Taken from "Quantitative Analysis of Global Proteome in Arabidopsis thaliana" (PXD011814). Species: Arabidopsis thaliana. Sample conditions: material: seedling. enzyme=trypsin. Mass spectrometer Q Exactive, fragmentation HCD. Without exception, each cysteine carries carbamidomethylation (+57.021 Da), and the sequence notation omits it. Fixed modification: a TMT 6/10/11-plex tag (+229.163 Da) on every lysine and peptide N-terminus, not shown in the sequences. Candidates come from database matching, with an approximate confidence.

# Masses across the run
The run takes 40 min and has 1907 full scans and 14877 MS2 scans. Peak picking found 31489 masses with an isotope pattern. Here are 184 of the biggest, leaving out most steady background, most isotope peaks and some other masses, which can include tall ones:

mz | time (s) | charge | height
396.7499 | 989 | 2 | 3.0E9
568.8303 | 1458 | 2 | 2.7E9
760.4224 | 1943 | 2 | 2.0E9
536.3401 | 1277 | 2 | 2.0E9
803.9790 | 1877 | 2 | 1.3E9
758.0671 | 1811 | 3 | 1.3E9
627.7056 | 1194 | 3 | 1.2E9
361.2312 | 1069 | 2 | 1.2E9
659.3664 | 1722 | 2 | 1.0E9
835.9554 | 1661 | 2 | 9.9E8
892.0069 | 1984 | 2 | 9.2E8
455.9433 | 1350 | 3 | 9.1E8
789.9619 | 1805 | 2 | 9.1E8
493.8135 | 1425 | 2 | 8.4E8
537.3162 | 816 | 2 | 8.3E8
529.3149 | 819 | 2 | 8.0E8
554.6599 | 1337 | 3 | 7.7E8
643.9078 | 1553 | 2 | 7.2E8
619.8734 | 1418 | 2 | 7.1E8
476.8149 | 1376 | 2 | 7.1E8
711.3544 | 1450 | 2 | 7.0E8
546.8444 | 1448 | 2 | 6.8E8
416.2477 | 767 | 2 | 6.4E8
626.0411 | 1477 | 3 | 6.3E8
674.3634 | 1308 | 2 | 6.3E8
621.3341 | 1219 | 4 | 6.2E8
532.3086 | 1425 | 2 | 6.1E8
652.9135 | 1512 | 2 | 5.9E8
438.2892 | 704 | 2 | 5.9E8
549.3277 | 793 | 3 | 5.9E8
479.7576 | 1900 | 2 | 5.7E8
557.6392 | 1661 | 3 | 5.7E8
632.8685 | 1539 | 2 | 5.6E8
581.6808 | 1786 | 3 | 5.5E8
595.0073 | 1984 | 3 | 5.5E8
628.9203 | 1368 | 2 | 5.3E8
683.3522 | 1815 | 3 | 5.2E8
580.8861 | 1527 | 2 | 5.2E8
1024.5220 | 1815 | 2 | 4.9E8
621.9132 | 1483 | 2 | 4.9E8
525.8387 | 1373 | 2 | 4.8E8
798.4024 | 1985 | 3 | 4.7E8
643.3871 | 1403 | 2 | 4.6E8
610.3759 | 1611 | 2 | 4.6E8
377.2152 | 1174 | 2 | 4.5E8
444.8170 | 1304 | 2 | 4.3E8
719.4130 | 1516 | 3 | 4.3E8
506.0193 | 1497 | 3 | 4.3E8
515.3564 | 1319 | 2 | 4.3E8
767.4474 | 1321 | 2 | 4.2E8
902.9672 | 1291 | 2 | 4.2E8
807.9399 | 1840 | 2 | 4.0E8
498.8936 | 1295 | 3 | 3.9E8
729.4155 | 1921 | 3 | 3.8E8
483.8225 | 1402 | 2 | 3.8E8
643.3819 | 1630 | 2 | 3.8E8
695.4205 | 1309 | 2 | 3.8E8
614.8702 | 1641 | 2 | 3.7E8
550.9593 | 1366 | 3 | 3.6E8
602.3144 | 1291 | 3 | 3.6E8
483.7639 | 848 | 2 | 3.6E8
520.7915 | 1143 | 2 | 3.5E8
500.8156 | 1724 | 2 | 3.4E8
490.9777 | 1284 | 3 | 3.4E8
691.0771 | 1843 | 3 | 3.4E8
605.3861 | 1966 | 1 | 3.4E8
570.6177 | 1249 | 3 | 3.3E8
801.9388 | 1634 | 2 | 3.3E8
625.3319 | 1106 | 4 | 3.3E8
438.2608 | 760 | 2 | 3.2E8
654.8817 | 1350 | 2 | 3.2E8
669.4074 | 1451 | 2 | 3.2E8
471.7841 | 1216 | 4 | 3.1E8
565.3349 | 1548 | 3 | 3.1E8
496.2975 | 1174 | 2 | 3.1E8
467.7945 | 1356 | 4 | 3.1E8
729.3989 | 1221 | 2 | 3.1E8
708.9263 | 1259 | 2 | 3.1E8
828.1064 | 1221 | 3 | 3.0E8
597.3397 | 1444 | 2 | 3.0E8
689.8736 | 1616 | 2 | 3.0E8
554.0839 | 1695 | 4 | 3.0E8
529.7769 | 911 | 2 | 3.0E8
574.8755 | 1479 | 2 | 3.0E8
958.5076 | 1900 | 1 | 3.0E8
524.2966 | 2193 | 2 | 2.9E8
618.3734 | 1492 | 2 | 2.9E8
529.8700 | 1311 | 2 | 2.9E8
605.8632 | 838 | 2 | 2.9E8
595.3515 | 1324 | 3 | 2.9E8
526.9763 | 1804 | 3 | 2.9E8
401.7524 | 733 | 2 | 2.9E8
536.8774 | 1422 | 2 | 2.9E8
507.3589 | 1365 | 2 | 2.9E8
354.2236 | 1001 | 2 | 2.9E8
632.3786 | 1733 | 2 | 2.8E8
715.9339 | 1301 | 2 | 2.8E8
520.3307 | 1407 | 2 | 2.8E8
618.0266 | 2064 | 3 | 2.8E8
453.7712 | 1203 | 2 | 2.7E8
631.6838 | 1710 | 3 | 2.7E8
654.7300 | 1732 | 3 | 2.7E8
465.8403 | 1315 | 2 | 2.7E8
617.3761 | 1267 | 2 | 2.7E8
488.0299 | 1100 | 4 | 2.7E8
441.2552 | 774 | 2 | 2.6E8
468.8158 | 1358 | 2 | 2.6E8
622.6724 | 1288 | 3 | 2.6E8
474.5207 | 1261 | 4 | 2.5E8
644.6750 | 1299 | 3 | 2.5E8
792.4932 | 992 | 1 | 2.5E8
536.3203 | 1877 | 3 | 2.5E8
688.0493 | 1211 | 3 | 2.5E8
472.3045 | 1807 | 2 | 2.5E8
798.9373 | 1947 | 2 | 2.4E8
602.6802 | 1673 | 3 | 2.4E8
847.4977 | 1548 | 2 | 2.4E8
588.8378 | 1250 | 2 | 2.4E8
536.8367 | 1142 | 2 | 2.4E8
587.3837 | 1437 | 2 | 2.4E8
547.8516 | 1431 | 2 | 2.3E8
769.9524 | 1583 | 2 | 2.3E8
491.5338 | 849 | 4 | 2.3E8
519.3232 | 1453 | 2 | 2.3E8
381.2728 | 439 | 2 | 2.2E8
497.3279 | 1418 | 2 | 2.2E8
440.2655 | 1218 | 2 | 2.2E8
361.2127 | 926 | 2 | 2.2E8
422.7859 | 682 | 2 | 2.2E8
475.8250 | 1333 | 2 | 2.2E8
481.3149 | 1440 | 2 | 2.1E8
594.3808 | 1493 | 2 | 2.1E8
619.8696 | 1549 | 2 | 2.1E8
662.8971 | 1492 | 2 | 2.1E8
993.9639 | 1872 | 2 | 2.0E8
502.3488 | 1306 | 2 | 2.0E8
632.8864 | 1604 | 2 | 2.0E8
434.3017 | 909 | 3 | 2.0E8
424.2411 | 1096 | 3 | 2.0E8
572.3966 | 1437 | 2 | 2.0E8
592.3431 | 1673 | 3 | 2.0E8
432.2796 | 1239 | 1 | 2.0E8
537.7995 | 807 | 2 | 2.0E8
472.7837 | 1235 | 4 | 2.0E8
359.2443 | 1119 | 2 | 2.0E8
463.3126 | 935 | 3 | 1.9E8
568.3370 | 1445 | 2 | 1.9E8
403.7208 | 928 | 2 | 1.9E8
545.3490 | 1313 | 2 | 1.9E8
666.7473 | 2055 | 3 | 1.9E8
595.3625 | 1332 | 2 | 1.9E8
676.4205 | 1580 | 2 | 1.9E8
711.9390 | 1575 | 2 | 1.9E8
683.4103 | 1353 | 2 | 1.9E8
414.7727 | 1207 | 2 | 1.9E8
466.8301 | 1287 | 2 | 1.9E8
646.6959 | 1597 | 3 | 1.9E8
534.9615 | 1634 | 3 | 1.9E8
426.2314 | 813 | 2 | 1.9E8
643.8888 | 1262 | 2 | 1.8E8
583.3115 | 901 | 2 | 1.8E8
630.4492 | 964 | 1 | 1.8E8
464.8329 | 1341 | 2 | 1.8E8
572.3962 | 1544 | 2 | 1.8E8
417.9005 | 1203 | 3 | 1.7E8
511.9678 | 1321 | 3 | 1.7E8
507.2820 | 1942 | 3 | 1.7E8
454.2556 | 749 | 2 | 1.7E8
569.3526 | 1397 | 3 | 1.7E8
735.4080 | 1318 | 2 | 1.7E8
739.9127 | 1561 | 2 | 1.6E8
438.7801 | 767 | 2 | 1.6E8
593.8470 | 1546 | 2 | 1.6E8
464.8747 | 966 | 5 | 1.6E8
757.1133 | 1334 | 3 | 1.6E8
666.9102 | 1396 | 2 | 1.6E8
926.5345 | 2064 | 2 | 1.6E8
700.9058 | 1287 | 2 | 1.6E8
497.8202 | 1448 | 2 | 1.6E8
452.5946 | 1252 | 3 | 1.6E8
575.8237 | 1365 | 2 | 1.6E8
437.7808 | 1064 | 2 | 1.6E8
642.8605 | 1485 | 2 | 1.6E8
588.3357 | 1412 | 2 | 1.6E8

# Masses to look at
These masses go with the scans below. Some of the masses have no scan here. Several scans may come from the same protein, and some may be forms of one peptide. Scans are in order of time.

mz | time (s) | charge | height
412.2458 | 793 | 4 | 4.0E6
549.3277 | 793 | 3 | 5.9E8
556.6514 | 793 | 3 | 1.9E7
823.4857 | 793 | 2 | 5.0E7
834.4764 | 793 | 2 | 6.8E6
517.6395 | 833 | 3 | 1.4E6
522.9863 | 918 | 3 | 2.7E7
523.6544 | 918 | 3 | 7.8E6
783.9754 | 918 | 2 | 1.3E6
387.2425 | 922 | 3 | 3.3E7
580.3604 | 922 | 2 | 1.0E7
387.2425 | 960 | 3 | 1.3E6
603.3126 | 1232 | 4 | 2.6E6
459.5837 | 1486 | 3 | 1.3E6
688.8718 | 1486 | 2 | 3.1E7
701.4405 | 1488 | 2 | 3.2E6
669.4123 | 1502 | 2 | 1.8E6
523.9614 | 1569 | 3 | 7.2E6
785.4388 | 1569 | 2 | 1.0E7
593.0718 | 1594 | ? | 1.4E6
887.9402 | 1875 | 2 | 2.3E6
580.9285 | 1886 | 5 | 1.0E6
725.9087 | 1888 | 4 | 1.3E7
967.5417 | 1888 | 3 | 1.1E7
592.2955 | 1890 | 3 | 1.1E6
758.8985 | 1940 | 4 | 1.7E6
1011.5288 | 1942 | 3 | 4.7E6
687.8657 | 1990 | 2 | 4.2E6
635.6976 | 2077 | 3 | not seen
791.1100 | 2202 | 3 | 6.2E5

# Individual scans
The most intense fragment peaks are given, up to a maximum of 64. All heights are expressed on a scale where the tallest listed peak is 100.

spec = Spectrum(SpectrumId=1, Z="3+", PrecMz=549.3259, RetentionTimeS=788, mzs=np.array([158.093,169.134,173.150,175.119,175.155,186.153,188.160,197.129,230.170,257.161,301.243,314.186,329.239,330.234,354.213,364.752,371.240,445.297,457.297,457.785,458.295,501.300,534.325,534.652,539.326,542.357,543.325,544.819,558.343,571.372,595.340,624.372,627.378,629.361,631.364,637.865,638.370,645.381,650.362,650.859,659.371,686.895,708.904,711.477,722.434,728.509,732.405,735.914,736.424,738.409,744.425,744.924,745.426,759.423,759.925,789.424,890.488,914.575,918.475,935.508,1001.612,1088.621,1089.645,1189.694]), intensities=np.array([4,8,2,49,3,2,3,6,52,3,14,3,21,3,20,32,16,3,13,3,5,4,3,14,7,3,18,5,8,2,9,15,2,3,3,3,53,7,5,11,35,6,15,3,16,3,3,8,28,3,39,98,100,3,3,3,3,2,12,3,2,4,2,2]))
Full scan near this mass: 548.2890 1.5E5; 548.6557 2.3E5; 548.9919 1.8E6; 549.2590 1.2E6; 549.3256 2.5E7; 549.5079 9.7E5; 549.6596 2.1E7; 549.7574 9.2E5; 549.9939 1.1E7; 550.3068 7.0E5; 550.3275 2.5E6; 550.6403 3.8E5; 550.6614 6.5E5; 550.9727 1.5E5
Best hit: VQTSSGEKPVR 99%
From: Malate dehydrogenase 1, cytoplasmic (MDH1, P93819)
Peak annotations: 175.12: y1; 371.24: y3; 364.75: y4 2+; 457.79: y6 2+; 501.30: y7 2+; 1088.62: y8; 544.82: y8 2+; 595.34: y9 2+; 659.37: y10 2+; 329.24: b1; 457.30: b2; 558.34: b3; 645.38: b4; 732.41: b5; 789.42: b6; 918.48: b7; 638.37: b8 2+; 686.90: b9 2+; 736.42: b10 2+; 158.09: y1-NH3; 257.16: y2-NH3; 354.21: y3-NH3; 711.48: y4-NH3; 650.36: y10-H2O 2+; 650.86: y10-NH3 2+; 629.36: b8-H2O 2+; 301.24: a1; 543.33: prec-H2O 3+; 169.13: int. PV-CO; 197.13: int. PV; 631.36: int. SGEK; 230.17: intact tag

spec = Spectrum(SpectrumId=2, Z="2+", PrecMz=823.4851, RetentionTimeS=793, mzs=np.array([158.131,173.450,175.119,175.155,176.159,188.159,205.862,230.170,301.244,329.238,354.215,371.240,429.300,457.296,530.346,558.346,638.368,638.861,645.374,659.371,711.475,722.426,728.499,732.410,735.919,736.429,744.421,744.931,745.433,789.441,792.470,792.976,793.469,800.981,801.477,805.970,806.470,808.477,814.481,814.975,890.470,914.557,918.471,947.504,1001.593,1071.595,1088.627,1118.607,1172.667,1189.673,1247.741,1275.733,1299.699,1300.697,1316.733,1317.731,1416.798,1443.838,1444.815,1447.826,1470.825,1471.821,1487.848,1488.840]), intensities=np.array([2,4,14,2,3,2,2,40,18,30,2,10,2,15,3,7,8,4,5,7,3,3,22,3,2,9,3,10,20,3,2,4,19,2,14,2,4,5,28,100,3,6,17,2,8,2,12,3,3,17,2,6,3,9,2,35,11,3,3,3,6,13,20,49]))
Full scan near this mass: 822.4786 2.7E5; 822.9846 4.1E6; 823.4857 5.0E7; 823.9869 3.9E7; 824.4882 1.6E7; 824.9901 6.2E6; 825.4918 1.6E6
Same neutral mass as scan 1, at another charge and at about the same time. Shared peaks include scan 1's b5, b7, b8 2+, b10 2+, y1, y3, y8 and y10 2+.
Best hit: VQTSSGEKPVR 99%
From: Malate dehydrogenase 1, cytoplasmic (MDH1, P93819)
Peak annotations: 175.12: y1; 371.24: y3; 728.50: y4; 914.56: y6; 1001.59: y7; 1088.63: y8; 1189.67: y9; 1317.73: y10; 659.37: y10 2+; 329.24: b1; 457.30: b2; 558.35: b3; 645.37: b4; 732.41: b5; 918.47: b7; 1275.73: b8; 638.37: b8 2+; 736.43: b10 2+; 354.22: y3-NH3; 711.48: y4-NH3; 1071.60: y8-NH3; 1300.70: y10-NH3; 301.24: a1; 429.30: a2; 530.35: a3; 1247.74: a8; 814.48: prec-H2O 2+; 814.98: prec-NH3 2+; 230.17: intact tag

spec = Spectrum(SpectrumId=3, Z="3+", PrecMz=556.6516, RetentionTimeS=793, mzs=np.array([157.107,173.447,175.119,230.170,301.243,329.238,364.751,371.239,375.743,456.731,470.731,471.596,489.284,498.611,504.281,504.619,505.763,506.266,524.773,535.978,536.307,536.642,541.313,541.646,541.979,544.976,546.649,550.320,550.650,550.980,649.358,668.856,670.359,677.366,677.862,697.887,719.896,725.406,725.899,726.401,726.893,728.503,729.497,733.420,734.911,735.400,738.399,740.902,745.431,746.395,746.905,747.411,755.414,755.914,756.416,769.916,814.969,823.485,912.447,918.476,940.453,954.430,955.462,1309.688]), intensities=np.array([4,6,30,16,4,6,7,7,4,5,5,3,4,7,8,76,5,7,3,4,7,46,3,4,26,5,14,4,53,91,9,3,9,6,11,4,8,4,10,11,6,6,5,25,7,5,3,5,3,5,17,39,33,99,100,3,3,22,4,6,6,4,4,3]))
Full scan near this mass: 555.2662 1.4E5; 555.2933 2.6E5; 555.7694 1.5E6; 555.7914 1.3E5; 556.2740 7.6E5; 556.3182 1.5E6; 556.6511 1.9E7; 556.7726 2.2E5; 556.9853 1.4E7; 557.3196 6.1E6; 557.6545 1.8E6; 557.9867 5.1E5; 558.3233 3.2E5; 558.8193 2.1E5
Against scan 1, the neutral mass is about 21.98 Da heavier. The peaks in common include scan 1's b1, y1, y3 and y4 2+. Moved by the same mass, divided by the ion's charge: scan 1's b7 to 940.45, b8 2+ to 649.36, b9 2+ to 697.89, b10 2+ to 747.41, y10 2+ to 670.36.
Best hit: VQTSSGEKPVR plus a sodium ion in place of a proton (+21.982 Da), site not determined 90%
From: Malate dehydrogenase 1, cytoplasmic (MDH1, P93819)
Peak annotations: 175.12: y1; 371.24: y3; 728.50: y4; 364.75: y4 2+; 670.36: y10 2+; 329.24: b1; 940.45: b7; 649.36: b8 2+; 697.89: b9 2+; 747.41: b10 2+; 157.11: y1-H2O; 541.31: b3-NH3; 301.24: a1; 550.65: prec-H2O 3+; 550.98: prec-NH3 3+; 230.17: intact tag

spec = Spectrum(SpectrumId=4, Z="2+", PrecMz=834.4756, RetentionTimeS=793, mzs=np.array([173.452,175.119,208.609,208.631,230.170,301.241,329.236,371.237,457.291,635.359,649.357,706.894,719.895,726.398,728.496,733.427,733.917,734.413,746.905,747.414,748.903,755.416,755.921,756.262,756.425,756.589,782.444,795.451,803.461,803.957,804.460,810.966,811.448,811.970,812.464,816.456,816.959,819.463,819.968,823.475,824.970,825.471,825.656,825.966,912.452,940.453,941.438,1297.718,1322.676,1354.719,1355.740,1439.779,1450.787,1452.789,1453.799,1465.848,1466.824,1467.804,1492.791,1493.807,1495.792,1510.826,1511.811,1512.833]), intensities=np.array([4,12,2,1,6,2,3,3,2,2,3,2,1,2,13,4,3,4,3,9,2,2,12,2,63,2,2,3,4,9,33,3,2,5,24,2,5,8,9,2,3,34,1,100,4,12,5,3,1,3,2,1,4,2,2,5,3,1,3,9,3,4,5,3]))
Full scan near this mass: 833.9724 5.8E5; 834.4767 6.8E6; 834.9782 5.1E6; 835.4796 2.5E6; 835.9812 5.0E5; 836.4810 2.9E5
The same neutral mass as scan 3, in a different charge state and at about the same time. Recurring here: that scan's b1, b7, b8 2+, b10 2+, y1, y3 and y4.
Best hit: VQTSSGEKPVR + a sodium ion in place of a proton (+21.982 Da) (site open) 90%
From: Malate dehydrogenase 1, cytoplasmic (MDH1, P93819)
Peak annotations: 175.12: y1; 371.24: y3; 728.50: y4; 329.24: b1; 457.29: b2; 940.45: b7; 1297.72: b8; 649.36: b8 2+; 1493.81: b10; 747.41: b10 2+; 1322.68: y10-NH3; 301.24: a1; 912.45: a7; 825.47: prec-H2O 2+; 825.97: prec-NH3 2+; 230.17: intact tag

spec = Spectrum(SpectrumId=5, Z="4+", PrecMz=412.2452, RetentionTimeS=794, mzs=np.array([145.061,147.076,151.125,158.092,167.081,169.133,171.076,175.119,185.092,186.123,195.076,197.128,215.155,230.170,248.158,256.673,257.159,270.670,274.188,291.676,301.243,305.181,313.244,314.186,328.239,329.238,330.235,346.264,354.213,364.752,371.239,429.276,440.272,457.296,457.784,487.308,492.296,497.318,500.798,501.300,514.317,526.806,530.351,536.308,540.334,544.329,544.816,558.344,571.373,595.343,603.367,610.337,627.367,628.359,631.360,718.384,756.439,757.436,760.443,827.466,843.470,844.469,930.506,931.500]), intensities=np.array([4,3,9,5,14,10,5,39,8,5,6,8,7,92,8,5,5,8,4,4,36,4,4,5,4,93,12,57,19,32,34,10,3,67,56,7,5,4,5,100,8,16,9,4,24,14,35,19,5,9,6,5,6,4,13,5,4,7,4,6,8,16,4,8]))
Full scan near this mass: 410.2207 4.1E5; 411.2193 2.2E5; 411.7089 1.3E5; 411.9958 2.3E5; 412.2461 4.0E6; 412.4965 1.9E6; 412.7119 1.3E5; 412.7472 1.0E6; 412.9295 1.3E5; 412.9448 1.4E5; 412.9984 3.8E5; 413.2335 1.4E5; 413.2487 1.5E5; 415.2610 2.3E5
The same neutral mass as scan 2, in a different charge state and at about the same time. The peaks in common include that scan's b1, b2, b3, y1 and y3.
Best hit: VQTSSGEKPVR 99%
From: Malate dehydrogenase 1, cytoplasmic (MDH1, P93819)
Peak annotations: 175.12: y1; 274.19: y2; 371.24: y3; 186.12: y3 2+; 364.75: y4 2+; 429.28: y5 2+; 457.78: y6 2+; 501.30: y7 2+; 544.82: y8 2+; 595.34: y9 2+; 329.24: b1; 457.30: b2; 558.34: b3; 158.09: y1-NH3; 257.16: y2-NH3; 354.21: y3-NH3; 492.30: y7-H2O 2+; 536.31: y8-NH3 2+; 440.27: b2-NH3; 540.33: b3-H2O; 627.37: b4-H2O; 301.24: a1; 530.35: a3; 145.06: int. SG; 169.13: int. PV-CO; 197.13: int. PV; 487.31: int. EK; 544.33: int. GEK; 631.36: int. SGEK; 230.17: intact tag

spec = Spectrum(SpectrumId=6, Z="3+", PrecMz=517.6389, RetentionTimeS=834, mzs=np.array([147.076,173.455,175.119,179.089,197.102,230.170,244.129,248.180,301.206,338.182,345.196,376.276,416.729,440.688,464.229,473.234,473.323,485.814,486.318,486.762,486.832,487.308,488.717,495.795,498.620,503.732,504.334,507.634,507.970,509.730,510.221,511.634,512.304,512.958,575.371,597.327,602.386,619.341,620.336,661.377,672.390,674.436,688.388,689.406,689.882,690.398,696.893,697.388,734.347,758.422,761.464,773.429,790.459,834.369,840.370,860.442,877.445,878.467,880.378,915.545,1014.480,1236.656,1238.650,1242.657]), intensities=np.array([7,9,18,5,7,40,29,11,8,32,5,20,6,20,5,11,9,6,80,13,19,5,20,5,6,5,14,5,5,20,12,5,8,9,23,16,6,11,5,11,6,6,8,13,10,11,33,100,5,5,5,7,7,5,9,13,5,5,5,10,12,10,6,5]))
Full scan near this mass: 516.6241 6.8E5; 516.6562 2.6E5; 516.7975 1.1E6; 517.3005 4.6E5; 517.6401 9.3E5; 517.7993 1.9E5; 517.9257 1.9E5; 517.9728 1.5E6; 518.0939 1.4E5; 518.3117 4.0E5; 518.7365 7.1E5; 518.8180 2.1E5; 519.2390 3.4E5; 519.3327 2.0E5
Best hit: YSRPGSVAQK 90%
From: Transcriptional regulator ATRX-like protein (At3g27350, F4IWH1)
Peak annotations: 376.28: y1; 504.33: y2; 575.37: y3; 674.44: y4; 761.46: y5; 915.55: y7; 487.31: y2-NH3; 619.34: b3-NH3; 860.44: b6-NH3; 511.63: prec-H2O 3+; 230.17: intact tag

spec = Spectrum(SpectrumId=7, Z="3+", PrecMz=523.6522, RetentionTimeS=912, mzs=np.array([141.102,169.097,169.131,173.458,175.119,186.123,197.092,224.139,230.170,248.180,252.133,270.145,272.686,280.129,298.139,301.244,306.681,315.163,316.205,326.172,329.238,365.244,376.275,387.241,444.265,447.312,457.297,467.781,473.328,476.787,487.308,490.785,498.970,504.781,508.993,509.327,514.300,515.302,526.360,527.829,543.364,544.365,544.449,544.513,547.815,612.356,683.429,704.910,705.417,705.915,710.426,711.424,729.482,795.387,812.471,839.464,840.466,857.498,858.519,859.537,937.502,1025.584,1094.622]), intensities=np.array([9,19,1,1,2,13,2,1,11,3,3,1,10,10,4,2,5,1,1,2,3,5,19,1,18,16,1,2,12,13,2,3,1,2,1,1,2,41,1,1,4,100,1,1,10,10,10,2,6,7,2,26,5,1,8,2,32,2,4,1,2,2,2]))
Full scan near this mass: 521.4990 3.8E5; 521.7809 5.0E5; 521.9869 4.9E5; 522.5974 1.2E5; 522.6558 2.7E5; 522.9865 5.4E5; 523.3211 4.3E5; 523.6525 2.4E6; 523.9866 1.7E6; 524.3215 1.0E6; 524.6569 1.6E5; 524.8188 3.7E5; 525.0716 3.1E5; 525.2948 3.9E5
Best hit: none found

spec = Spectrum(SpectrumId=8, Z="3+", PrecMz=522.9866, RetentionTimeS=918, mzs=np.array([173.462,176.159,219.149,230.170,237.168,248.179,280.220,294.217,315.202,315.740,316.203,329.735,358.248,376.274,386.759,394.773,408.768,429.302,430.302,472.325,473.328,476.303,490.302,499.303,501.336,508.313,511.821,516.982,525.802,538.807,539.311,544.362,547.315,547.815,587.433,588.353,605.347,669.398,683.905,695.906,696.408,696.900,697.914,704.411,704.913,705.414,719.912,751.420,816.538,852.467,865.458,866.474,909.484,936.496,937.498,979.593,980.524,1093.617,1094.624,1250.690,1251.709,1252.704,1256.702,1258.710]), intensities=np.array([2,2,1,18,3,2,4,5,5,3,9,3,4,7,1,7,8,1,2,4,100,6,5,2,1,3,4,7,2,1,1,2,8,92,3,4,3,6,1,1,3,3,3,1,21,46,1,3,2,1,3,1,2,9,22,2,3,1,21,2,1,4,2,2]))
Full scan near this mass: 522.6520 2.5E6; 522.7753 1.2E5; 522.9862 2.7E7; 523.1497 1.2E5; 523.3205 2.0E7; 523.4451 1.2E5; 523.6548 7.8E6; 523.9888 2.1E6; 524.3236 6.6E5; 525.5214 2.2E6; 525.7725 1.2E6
Best hit: KAGTYDPK 99%
From: Malate dehydrogenase 2, peroxisomal (PMDH2, Q9ZP05)
Peak annotations: 376.27: y1; 473.33: y2; 237.17: y2 2+; 588.35: y3; 751.42: y4; 852.47: y5; 909.48: y6; 980.52: y7; 587.43: b1; 294.22: b1 2+; 329.74: b2 2+; 358.25: b3 2+; 816.54: b4; 408.77: b4 2+; 979.59: b5; 490.30: b5 2+; 1094.62: b6; 547.82: b6 2+; 538.81: b6-H2O 2+; 516.98: prec-H2O 3+; 230.17: intact tag; 539.31: b6-H2O 2+ isotope

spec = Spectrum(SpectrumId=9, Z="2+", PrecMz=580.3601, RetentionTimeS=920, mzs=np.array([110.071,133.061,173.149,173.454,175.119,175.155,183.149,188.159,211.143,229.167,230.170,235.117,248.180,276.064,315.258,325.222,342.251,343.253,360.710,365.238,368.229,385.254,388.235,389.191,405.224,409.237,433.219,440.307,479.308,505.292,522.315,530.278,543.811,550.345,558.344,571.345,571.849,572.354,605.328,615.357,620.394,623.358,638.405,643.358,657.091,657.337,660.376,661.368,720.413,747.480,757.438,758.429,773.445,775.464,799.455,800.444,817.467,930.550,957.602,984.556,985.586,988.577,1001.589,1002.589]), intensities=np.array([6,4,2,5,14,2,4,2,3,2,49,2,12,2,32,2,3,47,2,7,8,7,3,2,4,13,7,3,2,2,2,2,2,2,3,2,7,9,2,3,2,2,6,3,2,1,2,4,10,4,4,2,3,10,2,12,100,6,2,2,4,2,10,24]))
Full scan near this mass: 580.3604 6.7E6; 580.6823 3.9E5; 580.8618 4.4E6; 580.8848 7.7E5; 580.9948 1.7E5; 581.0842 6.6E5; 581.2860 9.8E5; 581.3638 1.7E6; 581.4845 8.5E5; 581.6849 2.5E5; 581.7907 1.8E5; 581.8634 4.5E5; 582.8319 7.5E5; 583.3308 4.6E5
Best hit: LPPTHPIR 99%
From: phosphoenolpyruvate carboxylase (AT9943_LOCUS9249, A0A7G2EJX0)
Peak annotations: 175.12: y1; 385.25: y3; 522.32: y4; 623.36: y5; 720.41: y6; 360.71: y6 2+; 817.47: y7; 409.24: y7 2+; 343.25: b1; 440.31: b2; 638.41: b4; 775.46: b5; 388.24: b5 2+; 368.23: y3-NH3; 505.29: y4-NH3; 799.46: y7-H2O; 800.44: y7-NH3; 620.39: b4-H2O; 315.26: a1; 571.85: prec-NH3 2+; 183.15: int. PI-CO; 211.14: int. PI; 235.12: int. HP; 433.22: int. PPTH; 643.36: int. PPTHPI; 110.07: imm(H); 230.17: intact tag; 572.35: prec-NH3 2+ isotope

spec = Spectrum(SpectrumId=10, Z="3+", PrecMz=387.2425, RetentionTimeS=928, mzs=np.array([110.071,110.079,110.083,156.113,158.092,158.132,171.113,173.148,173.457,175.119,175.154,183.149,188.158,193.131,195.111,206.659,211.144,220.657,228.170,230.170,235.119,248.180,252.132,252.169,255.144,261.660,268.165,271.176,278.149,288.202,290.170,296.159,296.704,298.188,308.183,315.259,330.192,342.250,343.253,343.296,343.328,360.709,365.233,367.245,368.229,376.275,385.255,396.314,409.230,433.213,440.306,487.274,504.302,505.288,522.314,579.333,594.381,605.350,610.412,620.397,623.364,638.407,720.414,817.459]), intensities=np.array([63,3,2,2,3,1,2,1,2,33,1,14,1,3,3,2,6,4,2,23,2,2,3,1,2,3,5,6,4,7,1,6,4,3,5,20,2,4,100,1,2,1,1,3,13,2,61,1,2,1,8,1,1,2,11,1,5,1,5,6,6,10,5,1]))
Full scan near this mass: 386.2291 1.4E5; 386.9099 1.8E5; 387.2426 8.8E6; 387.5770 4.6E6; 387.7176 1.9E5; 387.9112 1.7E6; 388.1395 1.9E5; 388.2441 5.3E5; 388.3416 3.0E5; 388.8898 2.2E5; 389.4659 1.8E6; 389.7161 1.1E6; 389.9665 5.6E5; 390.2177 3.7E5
Same neutral mass as scan 9, in a different charge state and at about the same time. Recurring here: scan 9's b4, y1, y3, y4, y5, y6, y6 2+ and y7.
Best hit: LPPTHPIR 99%
From: phosphoenolpyruvate carboxylase (AT9943_LOCUS9249, A0A7G2EJX0)
Peak annotations: 175.12: y1; 288.20: y2; 385.26: y3; 193.13: y3 2+; 522.31: y4; 261.66: y4 2+; 623.36: y5; 720.41: y6; 360.71: y6 2+; 817.46: y7; 343.25: b1; 440.31: b2; 638.41: b4; 158.09: y1-NH3; 271.18: y2-NH3; 367.25: y3-H2O; 368.23: y3-NH3; 504.30: y4-H2O; 505.29: y4-NH3; 605.35: y5-H2O; 620.40: b4-H2O; 315.26: a1; 610.41: a4; 183.15: int. PI-CO; 195.11: int. PP; 211.14: int. PI; 235.12: int. HP; 278.15: int. PPT-H2O; 296.16: int. PPT; 110.07: imm(H); 230.17: intact tag

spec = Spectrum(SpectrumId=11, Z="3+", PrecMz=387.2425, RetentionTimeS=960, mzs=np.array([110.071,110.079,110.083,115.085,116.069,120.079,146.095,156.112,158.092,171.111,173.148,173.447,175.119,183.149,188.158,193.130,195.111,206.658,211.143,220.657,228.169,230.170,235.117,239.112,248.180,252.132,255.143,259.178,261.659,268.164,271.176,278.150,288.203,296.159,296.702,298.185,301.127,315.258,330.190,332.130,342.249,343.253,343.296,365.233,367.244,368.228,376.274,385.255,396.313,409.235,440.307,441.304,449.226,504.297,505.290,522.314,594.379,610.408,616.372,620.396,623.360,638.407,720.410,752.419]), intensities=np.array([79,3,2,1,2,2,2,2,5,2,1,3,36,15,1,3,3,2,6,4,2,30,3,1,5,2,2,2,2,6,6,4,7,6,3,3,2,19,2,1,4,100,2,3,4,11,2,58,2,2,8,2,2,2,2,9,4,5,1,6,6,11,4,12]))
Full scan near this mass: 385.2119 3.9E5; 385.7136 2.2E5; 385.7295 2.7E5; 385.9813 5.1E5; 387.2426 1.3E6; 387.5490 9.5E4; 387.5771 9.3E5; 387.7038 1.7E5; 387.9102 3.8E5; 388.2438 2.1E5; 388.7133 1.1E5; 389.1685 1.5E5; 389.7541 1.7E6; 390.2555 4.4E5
The same precursor as scan 10. Shared peaks include that scan's y1, y2, y3, y3 2+, y4, y4 2+, y5 and y6.
Best hit: LPPTHPIR 99%
From: phosphoenolpyruvate carboxylase (AT9943_LOCUS9249, A0A7G2EJX0)
Peak annotations: 175.12: y1; 288.20: y2; 385.26: y3; 193.13: y3 2+; 522.31: y4; 261.66: y4 2+; 623.36: y5; 720.41: y6; 409.24: y7 2+; 343.25: b1; 440.31: b2; 638.41: b4; 158.09: y1-NH3; 271.18: y2-NH3; 367.24: y3-H2O; 368.23: y3-NH3; 505.29: y4-NH3; 620.40: b4-H2O; 315.26: a1; 610.41: a4; 183.15: int. PI-CO; 195.11: int. PP; 211.14: int. PI; 235.12: int. HP; 239.11: int. TH; 278.15: int. PPT-H2O; 296.16: int. PPT; 110.07: imm(H); 230.17: intact tag

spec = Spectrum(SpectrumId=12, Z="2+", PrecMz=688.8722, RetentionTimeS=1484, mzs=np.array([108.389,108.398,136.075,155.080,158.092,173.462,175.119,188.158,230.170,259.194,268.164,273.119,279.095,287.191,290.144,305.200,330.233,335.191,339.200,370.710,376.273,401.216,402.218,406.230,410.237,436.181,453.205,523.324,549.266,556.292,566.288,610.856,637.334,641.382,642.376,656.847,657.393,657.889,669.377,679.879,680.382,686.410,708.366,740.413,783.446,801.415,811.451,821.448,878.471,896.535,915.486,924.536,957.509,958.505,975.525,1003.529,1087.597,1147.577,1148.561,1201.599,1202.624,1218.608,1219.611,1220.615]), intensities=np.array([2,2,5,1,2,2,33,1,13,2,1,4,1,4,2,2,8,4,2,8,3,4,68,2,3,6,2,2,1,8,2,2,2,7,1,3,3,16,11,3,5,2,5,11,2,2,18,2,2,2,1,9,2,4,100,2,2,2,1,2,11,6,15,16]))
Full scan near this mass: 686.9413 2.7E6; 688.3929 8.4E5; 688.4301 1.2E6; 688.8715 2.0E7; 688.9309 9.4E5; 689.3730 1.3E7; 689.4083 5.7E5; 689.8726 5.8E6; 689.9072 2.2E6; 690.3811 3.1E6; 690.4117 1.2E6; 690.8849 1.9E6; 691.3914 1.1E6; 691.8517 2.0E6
Best hit: GDPGIAALYDR 99%
From: phosphoenolpyruvate carboxylase (AT9943_LOCUS9249, A0A7G2EJX0)
Peak annotations: 175.12: y1; 290.14: y2; 453.21: y3; 566.29: y4; 637.33: y5; 708.37: y6; 821.45: y7; 878.47: y8; 975.53: y9; 287.19: b1; 402.22: b2; 556.29: b4; 669.38: b5; 740.41: b6; 811.45: b7; 924.54: b8; 1087.60: b9; 1202.62: b10; 158.09: y1-NH3; 273.12: y2-NH3; 436.18: y3-NH3; 549.27: y4-NH3; 957.51: y9-H2O; 958.51: y9-NH3; 259.19: a1; 641.38: a5; 896.54: a8; 155.08: int. PG; 268.16: int. PGI; 279.10: int. YD; 339.20: int. PGIA; 410.24: int. PGIAA; 523.32: int. PGIAAL; 136.08: imm(Y); 230.17: intact tag

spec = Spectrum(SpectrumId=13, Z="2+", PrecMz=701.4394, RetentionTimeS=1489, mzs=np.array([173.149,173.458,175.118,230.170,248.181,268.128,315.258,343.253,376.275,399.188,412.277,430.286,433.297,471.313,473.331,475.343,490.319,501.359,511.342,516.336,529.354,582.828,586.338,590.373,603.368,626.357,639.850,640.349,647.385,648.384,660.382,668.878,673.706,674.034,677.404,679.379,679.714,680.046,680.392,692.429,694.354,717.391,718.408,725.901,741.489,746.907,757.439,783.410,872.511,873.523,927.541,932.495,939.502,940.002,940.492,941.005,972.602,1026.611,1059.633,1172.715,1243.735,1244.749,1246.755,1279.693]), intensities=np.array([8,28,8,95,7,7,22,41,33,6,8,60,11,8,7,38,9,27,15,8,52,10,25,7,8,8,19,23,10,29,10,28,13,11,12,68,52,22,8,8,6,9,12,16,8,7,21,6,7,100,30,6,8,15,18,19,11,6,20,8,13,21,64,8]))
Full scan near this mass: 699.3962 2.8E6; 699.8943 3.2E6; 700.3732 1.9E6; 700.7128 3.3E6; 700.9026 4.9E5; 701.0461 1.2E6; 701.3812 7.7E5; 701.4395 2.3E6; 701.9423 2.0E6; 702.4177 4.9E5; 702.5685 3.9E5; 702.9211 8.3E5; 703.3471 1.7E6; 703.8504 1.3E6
Best hit: LSVPVSDVK 99%
From: Malate dehydrogenase 1, cytoplasmic (MDH1, P93819) (or a close relative)
Peak annotations: 376.28: y1; 475.34: y2; 590.37: y3; 677.40: y4; 873.52: y6; 972.60: y7; 1059.63: y8; 343.25: b1; 430.29: b2; 529.35: b3; 927.54: b7; 1026.61: b8; 660.38: y4-NH3; 412.28: b2-H2O; 511.34: b3-H2O; 315.26: a1; 501.36: a3; 692.43: prec-H2O 2+; 399.19: int. PVSD; 230.17: intact tag

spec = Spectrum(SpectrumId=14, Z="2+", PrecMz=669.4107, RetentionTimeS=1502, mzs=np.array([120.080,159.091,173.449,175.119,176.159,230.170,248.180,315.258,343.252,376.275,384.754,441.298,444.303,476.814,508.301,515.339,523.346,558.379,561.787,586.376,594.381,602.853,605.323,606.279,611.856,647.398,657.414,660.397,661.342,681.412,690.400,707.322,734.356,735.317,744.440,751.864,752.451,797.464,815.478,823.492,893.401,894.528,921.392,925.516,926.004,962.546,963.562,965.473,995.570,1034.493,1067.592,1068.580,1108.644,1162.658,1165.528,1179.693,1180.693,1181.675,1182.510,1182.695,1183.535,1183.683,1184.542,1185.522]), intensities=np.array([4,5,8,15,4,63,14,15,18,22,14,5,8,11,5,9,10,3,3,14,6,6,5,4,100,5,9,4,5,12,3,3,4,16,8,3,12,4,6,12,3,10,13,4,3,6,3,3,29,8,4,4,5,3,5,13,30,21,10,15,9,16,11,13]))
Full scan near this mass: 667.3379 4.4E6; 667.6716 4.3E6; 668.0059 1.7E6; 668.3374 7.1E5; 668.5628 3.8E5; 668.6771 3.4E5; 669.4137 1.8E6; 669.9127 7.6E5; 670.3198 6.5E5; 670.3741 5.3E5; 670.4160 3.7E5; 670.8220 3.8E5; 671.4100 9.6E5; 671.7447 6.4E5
Best hit: ITAAASAFK 99%
From: ATPase GET3C (GET3C, Q5XF80)
Peak annotations: 376.28: y1; 523.35: y2; 594.38: y3; 681.41: y4; 752.45: y5; 823.49: y6; 894.53: y7; 995.57: y8; 343.25: b1; 444.30: b2; 515.34: b3; 586.38: b4; 657.41: b5; 744.44: b6; 815.48: b7; 962.55: b8; 797.46: b7-H2O; 315.26: a1; 558.38: a4; 660.40: prec-H2O 2+; 120.08: imm(F); 230.17: intact tag

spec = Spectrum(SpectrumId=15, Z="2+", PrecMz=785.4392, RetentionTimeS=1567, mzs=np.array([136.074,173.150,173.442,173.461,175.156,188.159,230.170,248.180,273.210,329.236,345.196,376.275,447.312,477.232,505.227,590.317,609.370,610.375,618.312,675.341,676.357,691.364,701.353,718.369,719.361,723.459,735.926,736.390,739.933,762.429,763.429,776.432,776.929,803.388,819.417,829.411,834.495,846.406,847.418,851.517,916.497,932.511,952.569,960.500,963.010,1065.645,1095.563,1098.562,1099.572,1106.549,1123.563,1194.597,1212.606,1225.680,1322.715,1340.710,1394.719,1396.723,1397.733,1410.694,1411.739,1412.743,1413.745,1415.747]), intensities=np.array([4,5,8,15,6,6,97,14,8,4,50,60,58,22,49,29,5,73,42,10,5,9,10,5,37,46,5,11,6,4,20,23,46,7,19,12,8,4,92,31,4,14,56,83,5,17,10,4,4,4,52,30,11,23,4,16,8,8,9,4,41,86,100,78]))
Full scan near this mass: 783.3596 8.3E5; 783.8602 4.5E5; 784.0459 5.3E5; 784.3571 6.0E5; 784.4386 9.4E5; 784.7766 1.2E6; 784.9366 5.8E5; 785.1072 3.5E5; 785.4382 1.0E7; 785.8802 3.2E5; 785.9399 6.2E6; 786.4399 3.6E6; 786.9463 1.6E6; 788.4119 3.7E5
Best hit: DCLTQLYAK 99%
From: phosphoenolpyruvate carboxylase (AT9943_LOCUS9249, A0A7G2EJX0)
Peak annotations: 376.28: y1; 447.31: y2; 610.38: y3; 723.46: y4; 851.52: y5; 952.57: y6; 1065.65: y7; 1225.68: y8; 345.20: b1; 505.23: b2; 618.31: b3; 719.36: b4; 847.42: b5; 960.50: b6; 1123.56: b7; 1194.60: b8; 834.50: y5-NH3; 701.35: b4-H2O; 829.41: b5-H2O; 477.23: a2; 590.32: a3; 691.36: a4; 819.42: a5; 932.51: a6; 1095.56: a7; 776.43: prec-H2O 2+; 776.93: prec-NH3 2+; 136.07: imm(Y); 230.17: intact tag

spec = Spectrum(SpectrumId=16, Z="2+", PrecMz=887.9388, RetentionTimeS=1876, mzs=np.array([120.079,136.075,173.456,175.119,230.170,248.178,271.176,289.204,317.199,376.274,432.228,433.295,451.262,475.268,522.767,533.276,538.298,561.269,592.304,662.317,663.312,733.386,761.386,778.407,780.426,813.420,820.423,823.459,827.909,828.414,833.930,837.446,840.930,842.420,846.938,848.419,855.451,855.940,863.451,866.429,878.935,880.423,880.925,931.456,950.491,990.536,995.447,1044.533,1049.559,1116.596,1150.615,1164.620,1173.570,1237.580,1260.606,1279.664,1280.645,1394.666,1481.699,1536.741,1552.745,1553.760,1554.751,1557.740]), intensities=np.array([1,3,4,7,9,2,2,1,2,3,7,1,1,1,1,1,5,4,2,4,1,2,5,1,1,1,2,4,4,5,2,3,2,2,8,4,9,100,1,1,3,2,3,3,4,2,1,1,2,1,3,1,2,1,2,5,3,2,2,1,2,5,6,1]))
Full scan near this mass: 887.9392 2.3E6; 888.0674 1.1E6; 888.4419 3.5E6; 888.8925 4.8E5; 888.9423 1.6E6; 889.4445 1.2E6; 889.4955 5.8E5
Best hit: SDETVSM[Oxidation]IESYLR 99%
From: Aconitate hydratase 2, mitochondrial (ACO2, Q94A28)
Peak annotations: 175.12: y1; 451.26: y3; 538.30: y4; 780.43: y6; 317.20: b1; 432.23: b2; 561.27: b3; 662.32: b4; 761.39: b5; 848.42: b6; 995.45: b7; 1237.58: b9; 271.18: y2-NH3; 950.49: y8-CH4SO; 1049.56: y9-CH4SO; 931.46: b7-CH4SO; 1044.53: b8-CH4SO; 1260.61: b10-CH4SO; 289.20: a1; 533.28: a3; 733.39: a5; 820.42: a6; 855.94: prec-CH4SO 2+; 878.94: prec-H2O 2+; 136.08: imm(Y); 230.17: intact tag

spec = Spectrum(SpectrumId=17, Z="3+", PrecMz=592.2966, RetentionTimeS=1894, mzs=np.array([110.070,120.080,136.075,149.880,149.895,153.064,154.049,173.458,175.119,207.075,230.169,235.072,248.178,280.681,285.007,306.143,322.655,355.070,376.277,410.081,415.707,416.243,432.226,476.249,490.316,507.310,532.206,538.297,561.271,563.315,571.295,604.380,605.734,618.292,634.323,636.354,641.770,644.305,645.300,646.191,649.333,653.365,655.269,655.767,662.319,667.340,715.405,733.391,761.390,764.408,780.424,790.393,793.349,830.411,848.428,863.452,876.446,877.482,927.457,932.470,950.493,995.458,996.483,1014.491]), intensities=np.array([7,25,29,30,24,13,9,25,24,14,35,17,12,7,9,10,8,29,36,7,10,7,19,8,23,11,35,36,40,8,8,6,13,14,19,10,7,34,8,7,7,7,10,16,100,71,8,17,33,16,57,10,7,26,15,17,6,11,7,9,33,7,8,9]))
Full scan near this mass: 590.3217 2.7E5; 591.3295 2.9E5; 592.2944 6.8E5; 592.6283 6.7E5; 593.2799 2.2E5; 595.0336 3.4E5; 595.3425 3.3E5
Same neutral mass as scan 16, in a different charge state and at about the same time. The peaks in common include that scan's b2, b3, b4, b5, b7, y1, y4 and y6.
Best hit: SDETVSM[Oxidation]IESYLR 99%
From: Aconitate hydratase 2, mitochondrial (ACO2, Q94A28)
Peak annotations: 175.12: y1; 538.30: y4; 667.34: y5; 780.42: y6; 927.46: y7; 1014.49: y8; 432.23: b2; 561.27: b3; 662.32: b4; 761.39: b5; 995.46: b7; 649.33: y5-H2O; 950.49: y8-CH4SO; 996.48: y8-H2O; 644.31: b4-H2O; 830.41: b6-H2O; 634.32: a4; 733.39: a5; 136.08: imm(Y); 230.17: intact tag

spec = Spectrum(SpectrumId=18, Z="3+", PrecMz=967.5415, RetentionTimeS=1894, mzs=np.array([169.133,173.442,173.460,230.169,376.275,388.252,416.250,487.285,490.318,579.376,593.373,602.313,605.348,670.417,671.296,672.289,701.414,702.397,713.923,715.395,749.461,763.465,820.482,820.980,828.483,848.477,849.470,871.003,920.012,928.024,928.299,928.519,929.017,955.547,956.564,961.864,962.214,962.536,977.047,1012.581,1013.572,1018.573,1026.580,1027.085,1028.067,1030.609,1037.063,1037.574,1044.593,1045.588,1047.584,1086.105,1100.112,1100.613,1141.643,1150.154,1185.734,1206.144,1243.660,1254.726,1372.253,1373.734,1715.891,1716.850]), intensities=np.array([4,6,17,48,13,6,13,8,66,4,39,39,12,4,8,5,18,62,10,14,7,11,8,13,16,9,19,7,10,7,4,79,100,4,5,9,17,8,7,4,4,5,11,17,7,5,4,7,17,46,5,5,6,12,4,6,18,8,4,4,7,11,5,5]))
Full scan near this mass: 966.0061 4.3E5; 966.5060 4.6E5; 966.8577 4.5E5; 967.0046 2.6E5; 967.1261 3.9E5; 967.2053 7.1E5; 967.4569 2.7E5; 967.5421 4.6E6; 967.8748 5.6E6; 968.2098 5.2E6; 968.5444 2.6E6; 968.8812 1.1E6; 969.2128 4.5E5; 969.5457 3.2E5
Best hit: WADIIKPGSVNTDPVFPN[Deamidated]NK 99%
From: Photosystem I chlorophyll a/b-binding protein 2, chloroplastic (LHCA2, Q9SYW8)
Peak annotations: 376.28: y1; 490.32: y2; 605.35: y3; 702.40: y4; 849.47: y5; 1045.59: y7; 1715.89: y14; 1037.06: y15 2+; 1150.15: y17 2+; 416.25: b1; 487.29: b2; 602.31: b3; 715.40: b4; 828.48: b5; 1185.73: b6; 593.37: b6 2+; 670.42: b8 2+; 713.92: b9 2+; 763.47: b10 2+; 820.48: b11 2+; 871.00: b12 2+; 928.52: b13 2+; 977.05: b14 2+; 1026.58: b15 2+; 1100.11: b16 2+; 1206.14: b18 2+; 1243.66: y9-H2O; 1028.07: y15-H2O 2+; 1141.64: y17-NH3 2+; 920.01: b13-NH3 2+; 388.25: a1; 961.86: prec-NH3 3+; 230.17: intact tag; 820.98: b11 2+ isotope; 929.02: b13 2+ isotope; 1027.09: b15 2+ isotope; 1100.61: b16 2+ isotope

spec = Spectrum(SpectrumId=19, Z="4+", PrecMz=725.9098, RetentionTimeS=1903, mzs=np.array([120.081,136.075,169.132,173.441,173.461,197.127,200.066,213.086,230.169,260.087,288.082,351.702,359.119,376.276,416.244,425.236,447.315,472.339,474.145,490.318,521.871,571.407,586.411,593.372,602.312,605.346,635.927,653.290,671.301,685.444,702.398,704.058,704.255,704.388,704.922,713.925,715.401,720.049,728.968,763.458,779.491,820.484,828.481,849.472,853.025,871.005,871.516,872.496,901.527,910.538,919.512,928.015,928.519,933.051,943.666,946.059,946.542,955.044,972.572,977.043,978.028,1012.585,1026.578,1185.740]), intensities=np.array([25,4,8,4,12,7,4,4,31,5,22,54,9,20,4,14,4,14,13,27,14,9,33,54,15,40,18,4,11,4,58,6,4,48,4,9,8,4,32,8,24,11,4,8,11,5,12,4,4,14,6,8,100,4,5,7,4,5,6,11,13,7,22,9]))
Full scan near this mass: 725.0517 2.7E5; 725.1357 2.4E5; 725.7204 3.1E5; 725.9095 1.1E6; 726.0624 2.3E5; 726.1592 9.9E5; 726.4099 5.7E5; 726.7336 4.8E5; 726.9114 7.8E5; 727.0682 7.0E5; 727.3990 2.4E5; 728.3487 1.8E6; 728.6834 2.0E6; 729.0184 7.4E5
The same neutral mass as scan 18, at another charge and at about the same time. Recurring here: scan 18's b13 2+, b14 2+, b15 2+, y1, y2, y3, y4 and y5.
Best hit: WADIIKPGSVNTDPVFPN[Deamidated]NK 95%
From: Photosystem I chlorophyll a/b-binding protein 2, chloroplastic (LHCA2, Q9SYW8)
Peak annotations: 376.28: y1; 490.32: y2; 605.35: y3; 702.40: y4; 351.70: y4 2+; 849.47: y5; 425.24: y5 2+; 602.31: b3; 715.40: b4; 828.48: b5; 1185.74: b6; 593.37: b6 2+; 713.93: b9 2+; 763.46: b10 2+; 820.48: b11 2+; 871.01: b12 2+; 928.52: b13 2+; 977.04: b14 2+; 1026.58: b15 2+; 704.92: b9-H2O 2+; 919.51: b13-H2O 2+; 169.13: int. PV-CO; 197.13: int. PV; 213.09: int. DP; 120.08: imm(F); 230.17: intact tag

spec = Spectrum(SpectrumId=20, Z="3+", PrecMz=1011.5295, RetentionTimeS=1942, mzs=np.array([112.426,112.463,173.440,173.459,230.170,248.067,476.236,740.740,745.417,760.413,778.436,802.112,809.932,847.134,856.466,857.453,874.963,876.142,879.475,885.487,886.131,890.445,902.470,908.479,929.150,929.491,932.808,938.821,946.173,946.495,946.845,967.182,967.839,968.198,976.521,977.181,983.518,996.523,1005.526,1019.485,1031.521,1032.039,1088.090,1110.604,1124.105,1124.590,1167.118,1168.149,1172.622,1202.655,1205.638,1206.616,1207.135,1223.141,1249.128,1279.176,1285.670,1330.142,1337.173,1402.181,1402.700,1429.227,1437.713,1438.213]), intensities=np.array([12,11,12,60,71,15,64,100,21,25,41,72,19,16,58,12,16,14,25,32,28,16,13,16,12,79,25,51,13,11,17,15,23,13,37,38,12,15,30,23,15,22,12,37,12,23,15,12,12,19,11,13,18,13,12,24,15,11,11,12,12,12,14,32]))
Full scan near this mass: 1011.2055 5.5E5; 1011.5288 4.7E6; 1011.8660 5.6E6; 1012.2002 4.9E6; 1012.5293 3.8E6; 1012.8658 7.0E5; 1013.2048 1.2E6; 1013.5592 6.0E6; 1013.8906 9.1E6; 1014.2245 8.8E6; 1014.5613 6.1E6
Best hit: MDLTAEELKEEKDLAYSCLS 90%
From: Malate dehydrogenase 1, cytoplasmic (MDH1, P93819) (or a close relative)
Peak annotations: 1285.67: y9; 1279.18: y18 2+; 476.24: b2; 890.45: b6; 1019.49: b7; 745.42: b9 2+; 809.93: b10 2+; 1110.60: b13 2+; 1202.66: b15 2+; 1005.53: prec-H2O 3+; 230.17: intact tag

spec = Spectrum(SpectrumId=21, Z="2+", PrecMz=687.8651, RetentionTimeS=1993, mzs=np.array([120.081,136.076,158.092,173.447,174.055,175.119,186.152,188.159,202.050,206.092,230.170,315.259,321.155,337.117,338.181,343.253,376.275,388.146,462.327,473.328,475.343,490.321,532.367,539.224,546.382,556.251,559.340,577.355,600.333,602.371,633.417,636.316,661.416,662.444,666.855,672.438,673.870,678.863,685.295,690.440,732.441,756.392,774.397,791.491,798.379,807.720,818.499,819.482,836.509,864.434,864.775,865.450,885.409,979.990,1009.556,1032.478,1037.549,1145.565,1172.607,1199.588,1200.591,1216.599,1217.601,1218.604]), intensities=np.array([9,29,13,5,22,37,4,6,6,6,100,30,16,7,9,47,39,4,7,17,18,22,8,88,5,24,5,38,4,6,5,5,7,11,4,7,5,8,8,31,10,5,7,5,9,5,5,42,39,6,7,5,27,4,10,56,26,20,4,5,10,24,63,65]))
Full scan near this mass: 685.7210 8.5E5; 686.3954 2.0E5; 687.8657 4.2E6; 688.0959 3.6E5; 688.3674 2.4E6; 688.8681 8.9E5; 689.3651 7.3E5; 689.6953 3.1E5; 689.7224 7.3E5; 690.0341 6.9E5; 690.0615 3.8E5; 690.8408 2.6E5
Best hit: LFSIEW[Dioxidation]YR 90%
From: phosphoenolpyruvate carboxylase (AT9943_LOCUS9249, A0A7G2EJX0)
Peak annotations: 175.12: y1; 338.18: y2; 556.25: y3; 685.30: y4; 798.38: y5; 885.41: y6; 1032.48: y7; 343.25: b1; 490.32: b2; 577.36: b3; 690.44: b4; 819.48: b5; 1037.55: b6; 158.09: y1-NH3; 321.16: y2-NH3; 539.22: y3-NH3; 559.34: b3-H2O; 315.26: a1; 462.33: a2; 662.44: a4; 791.49: a5; 1009.56: a6; 678.86: prec-H2O 2+; 120.08: imm(F); 136.08: imm(Y); 230.17: intact tag

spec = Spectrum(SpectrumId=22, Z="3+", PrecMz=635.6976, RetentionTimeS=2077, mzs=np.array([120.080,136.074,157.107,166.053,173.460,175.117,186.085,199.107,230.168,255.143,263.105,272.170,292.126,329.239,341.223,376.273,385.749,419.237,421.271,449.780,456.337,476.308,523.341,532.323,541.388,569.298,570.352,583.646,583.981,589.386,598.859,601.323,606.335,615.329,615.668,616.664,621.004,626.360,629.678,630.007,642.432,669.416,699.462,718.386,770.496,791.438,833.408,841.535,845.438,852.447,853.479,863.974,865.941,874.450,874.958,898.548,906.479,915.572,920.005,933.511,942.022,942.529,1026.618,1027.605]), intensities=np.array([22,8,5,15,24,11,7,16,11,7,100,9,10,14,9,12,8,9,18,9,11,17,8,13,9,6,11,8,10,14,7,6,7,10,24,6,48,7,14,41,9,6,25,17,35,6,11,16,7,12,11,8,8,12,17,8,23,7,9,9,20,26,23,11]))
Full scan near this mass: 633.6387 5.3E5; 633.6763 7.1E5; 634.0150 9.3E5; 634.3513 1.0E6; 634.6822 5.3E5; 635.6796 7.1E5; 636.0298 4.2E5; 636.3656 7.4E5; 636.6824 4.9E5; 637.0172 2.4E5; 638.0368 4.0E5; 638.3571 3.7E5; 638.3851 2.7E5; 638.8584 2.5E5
Best hit: VLVTGAAGQIGYALVPM[Oxidation] 99%
From: Malate dehydrogenase 1, cytoplasmic (MDH1, P93819) (or a close relative)
Peak annotations: 166.05: y1; 263.11: y2; 329.24: b1; 541.39: b3; 642.43: b4; 699.46: b5; 770.50: b6; 841.54: b7; 898.55: b8; 1026.62: b9; 199.11: y2-CH4SO; 292.13: int. GYA; 136.07: imm(Y); 230.17: intact tag

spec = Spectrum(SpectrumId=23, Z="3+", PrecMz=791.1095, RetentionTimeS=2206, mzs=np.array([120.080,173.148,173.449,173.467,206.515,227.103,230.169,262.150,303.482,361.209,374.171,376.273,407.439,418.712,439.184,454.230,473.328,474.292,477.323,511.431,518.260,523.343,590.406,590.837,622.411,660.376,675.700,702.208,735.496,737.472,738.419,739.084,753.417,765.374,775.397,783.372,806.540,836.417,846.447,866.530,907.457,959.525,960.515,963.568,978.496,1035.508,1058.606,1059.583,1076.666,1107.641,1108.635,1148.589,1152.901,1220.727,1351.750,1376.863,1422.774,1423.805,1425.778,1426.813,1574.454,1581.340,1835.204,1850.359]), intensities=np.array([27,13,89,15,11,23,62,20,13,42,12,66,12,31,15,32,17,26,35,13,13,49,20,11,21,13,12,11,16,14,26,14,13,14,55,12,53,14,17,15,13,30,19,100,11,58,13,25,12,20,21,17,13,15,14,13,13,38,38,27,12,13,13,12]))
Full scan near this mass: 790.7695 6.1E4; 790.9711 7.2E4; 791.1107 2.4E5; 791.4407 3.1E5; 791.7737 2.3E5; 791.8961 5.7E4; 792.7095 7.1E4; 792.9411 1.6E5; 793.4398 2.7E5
Best hit: W[Dioxidation]AM[Oxidation]LGAAGIFIPEFLTK 85%
From: Photosystem I chlorophyll a/b-binding protein 2, chloroplastic (LHCA2, Q9SYW8)
Peak annotations: 376.27: y1; 477.32: y2; 590.41: y3; 737.47: y4; 866.53: y5; 963.57: y6; 1076.67: y7; 836.42: b5; 907.46: b6; 978.50: b7; 1035.51: b8; 1148.59: b9; 374.17: int. PEF; 120.08: imm(F); 230.17: intact tag

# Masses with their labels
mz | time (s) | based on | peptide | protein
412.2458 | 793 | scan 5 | VQTSSGEKPVR | MDH1
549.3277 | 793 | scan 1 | VQTSSGEKPVR | MDH1
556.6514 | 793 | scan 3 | VQTSSGEKPVR + a sodium ion in place of a proton (+21.982 Da) (site open) | MDH1
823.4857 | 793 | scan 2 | VQTSSGEKPVR | MDH1
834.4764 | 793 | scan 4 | VQTSSGEKPVR and a sodium ion in place of a proton (+21.982 Da), position not fixed by the fragments | MDH1
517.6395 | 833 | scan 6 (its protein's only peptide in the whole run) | YSRPGSVAQK | Transcriptional regulator ATRX-like protein (F4IWH1) (rests on one peptide)
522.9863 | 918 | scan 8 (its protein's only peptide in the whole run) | KAGTYDPK | PMDH2 (rests on one peptide)
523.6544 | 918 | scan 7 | unlabelled | -
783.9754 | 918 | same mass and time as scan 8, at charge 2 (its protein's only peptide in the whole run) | KAGTYDPK | PMDH2 (rests on one peptide)
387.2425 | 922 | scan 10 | LPPTHPIR | phosphoenolpyruvate carboxylase (A0A7G2EJX0)
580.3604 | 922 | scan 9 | LPPTHPIR | phosphoenolpyruvate carboxylase (A0A7G2EJX0)
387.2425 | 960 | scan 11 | LPPTHPIR | phosphoenolpyruvate carboxylase (A0A7G2EJX0)
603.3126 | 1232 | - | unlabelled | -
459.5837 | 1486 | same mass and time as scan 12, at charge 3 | GDPGIAALYDR | phosphoenolpyruvate carboxylase (A0A7G2EJX0)
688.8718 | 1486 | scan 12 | GDPGIAALYDR | phosphoenolpyruvate carboxylase (A0A7G2EJX0)
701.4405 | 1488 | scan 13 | LSVPVSDVK | MDH1 (or a close relative)
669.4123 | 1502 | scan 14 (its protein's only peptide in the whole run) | ITAAASAFK | GET3C (rests on one peptide)
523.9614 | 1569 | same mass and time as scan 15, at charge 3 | DCLTQLYAK | phosphoenolpyruvate carboxylase (A0A7G2EJX0)
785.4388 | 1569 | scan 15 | DCLTQLYAK | phosphoenolpyruvate carboxylase (A0A7G2EJX0)
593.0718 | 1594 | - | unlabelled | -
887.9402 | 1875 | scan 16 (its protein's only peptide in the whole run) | SDETVSM[Oxidation]IESYLR | ACO2 (rests on one peptide)
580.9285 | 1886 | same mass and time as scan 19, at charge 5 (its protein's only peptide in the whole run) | WADIIKPGSVNTDPVFPN[Deamidated]NK | LHCA2 (rests on one peptide)
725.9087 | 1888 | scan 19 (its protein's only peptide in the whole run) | WADIIKPGSVNTDPVFPN[Deamidated]NK | LHCA2 (rests on one peptide)
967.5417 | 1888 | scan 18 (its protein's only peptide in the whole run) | WADIIKPGSVNTDPVFPN[Deamidated]NK | LHCA2 (rests on one peptide)
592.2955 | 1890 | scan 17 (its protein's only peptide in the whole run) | SDETVSM[Oxidation]IESYLR | ACO2 (rests on one peptide)
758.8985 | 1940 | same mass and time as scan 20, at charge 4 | MDLTAEELKEEKDLAYSCLS | MDH1 (or a close relative)
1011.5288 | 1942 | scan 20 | MDLTAEELKEEKDLAYSCLS | MDH1 (or a close relative)
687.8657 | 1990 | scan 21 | LFSIEW[Dioxidation]YR | phosphoenolpyruvate carboxylase (A0A7G2EJX0)
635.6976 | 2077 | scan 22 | VLVTGAAGQIGYALVPM[Oxidation] | MDH1 (or a close relative)
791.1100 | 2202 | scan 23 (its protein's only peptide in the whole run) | W[Dioxidation]AM[Oxidation]LGAAGIFIPEFLTK | LHCA2 (rests on one peptide)

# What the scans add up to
- Scans 1, 2, 3, 4, 5, 13, 20 and 22: 4 peptides of Malate dehydrogenase 1, cytoplasmic (MDH1, P93819). These scans cover residues 8-24, 172-180, 201-211 and 313-332 of its 332 residues. 3 of the peptides could also come from a close relative.
- Scans 9, 10, 11, 12, 15 and 21: 4 peptides of phosphoenolpyruvate carboxylase (AT9943_LOCUS9249, A0A7G2EJX0). These scans cover residues 190-198, 574-581, 829-839 and 1124-1131 of its 1221 residues.
- Scans 18, 19 and 23: 2 peptides of Photosystem I chlorophyll a/b-binding protein 2, chloroplastic (LHCA2, Q9SYW8). These scans cover residues 100-116 and 156-175 of its 257 residues.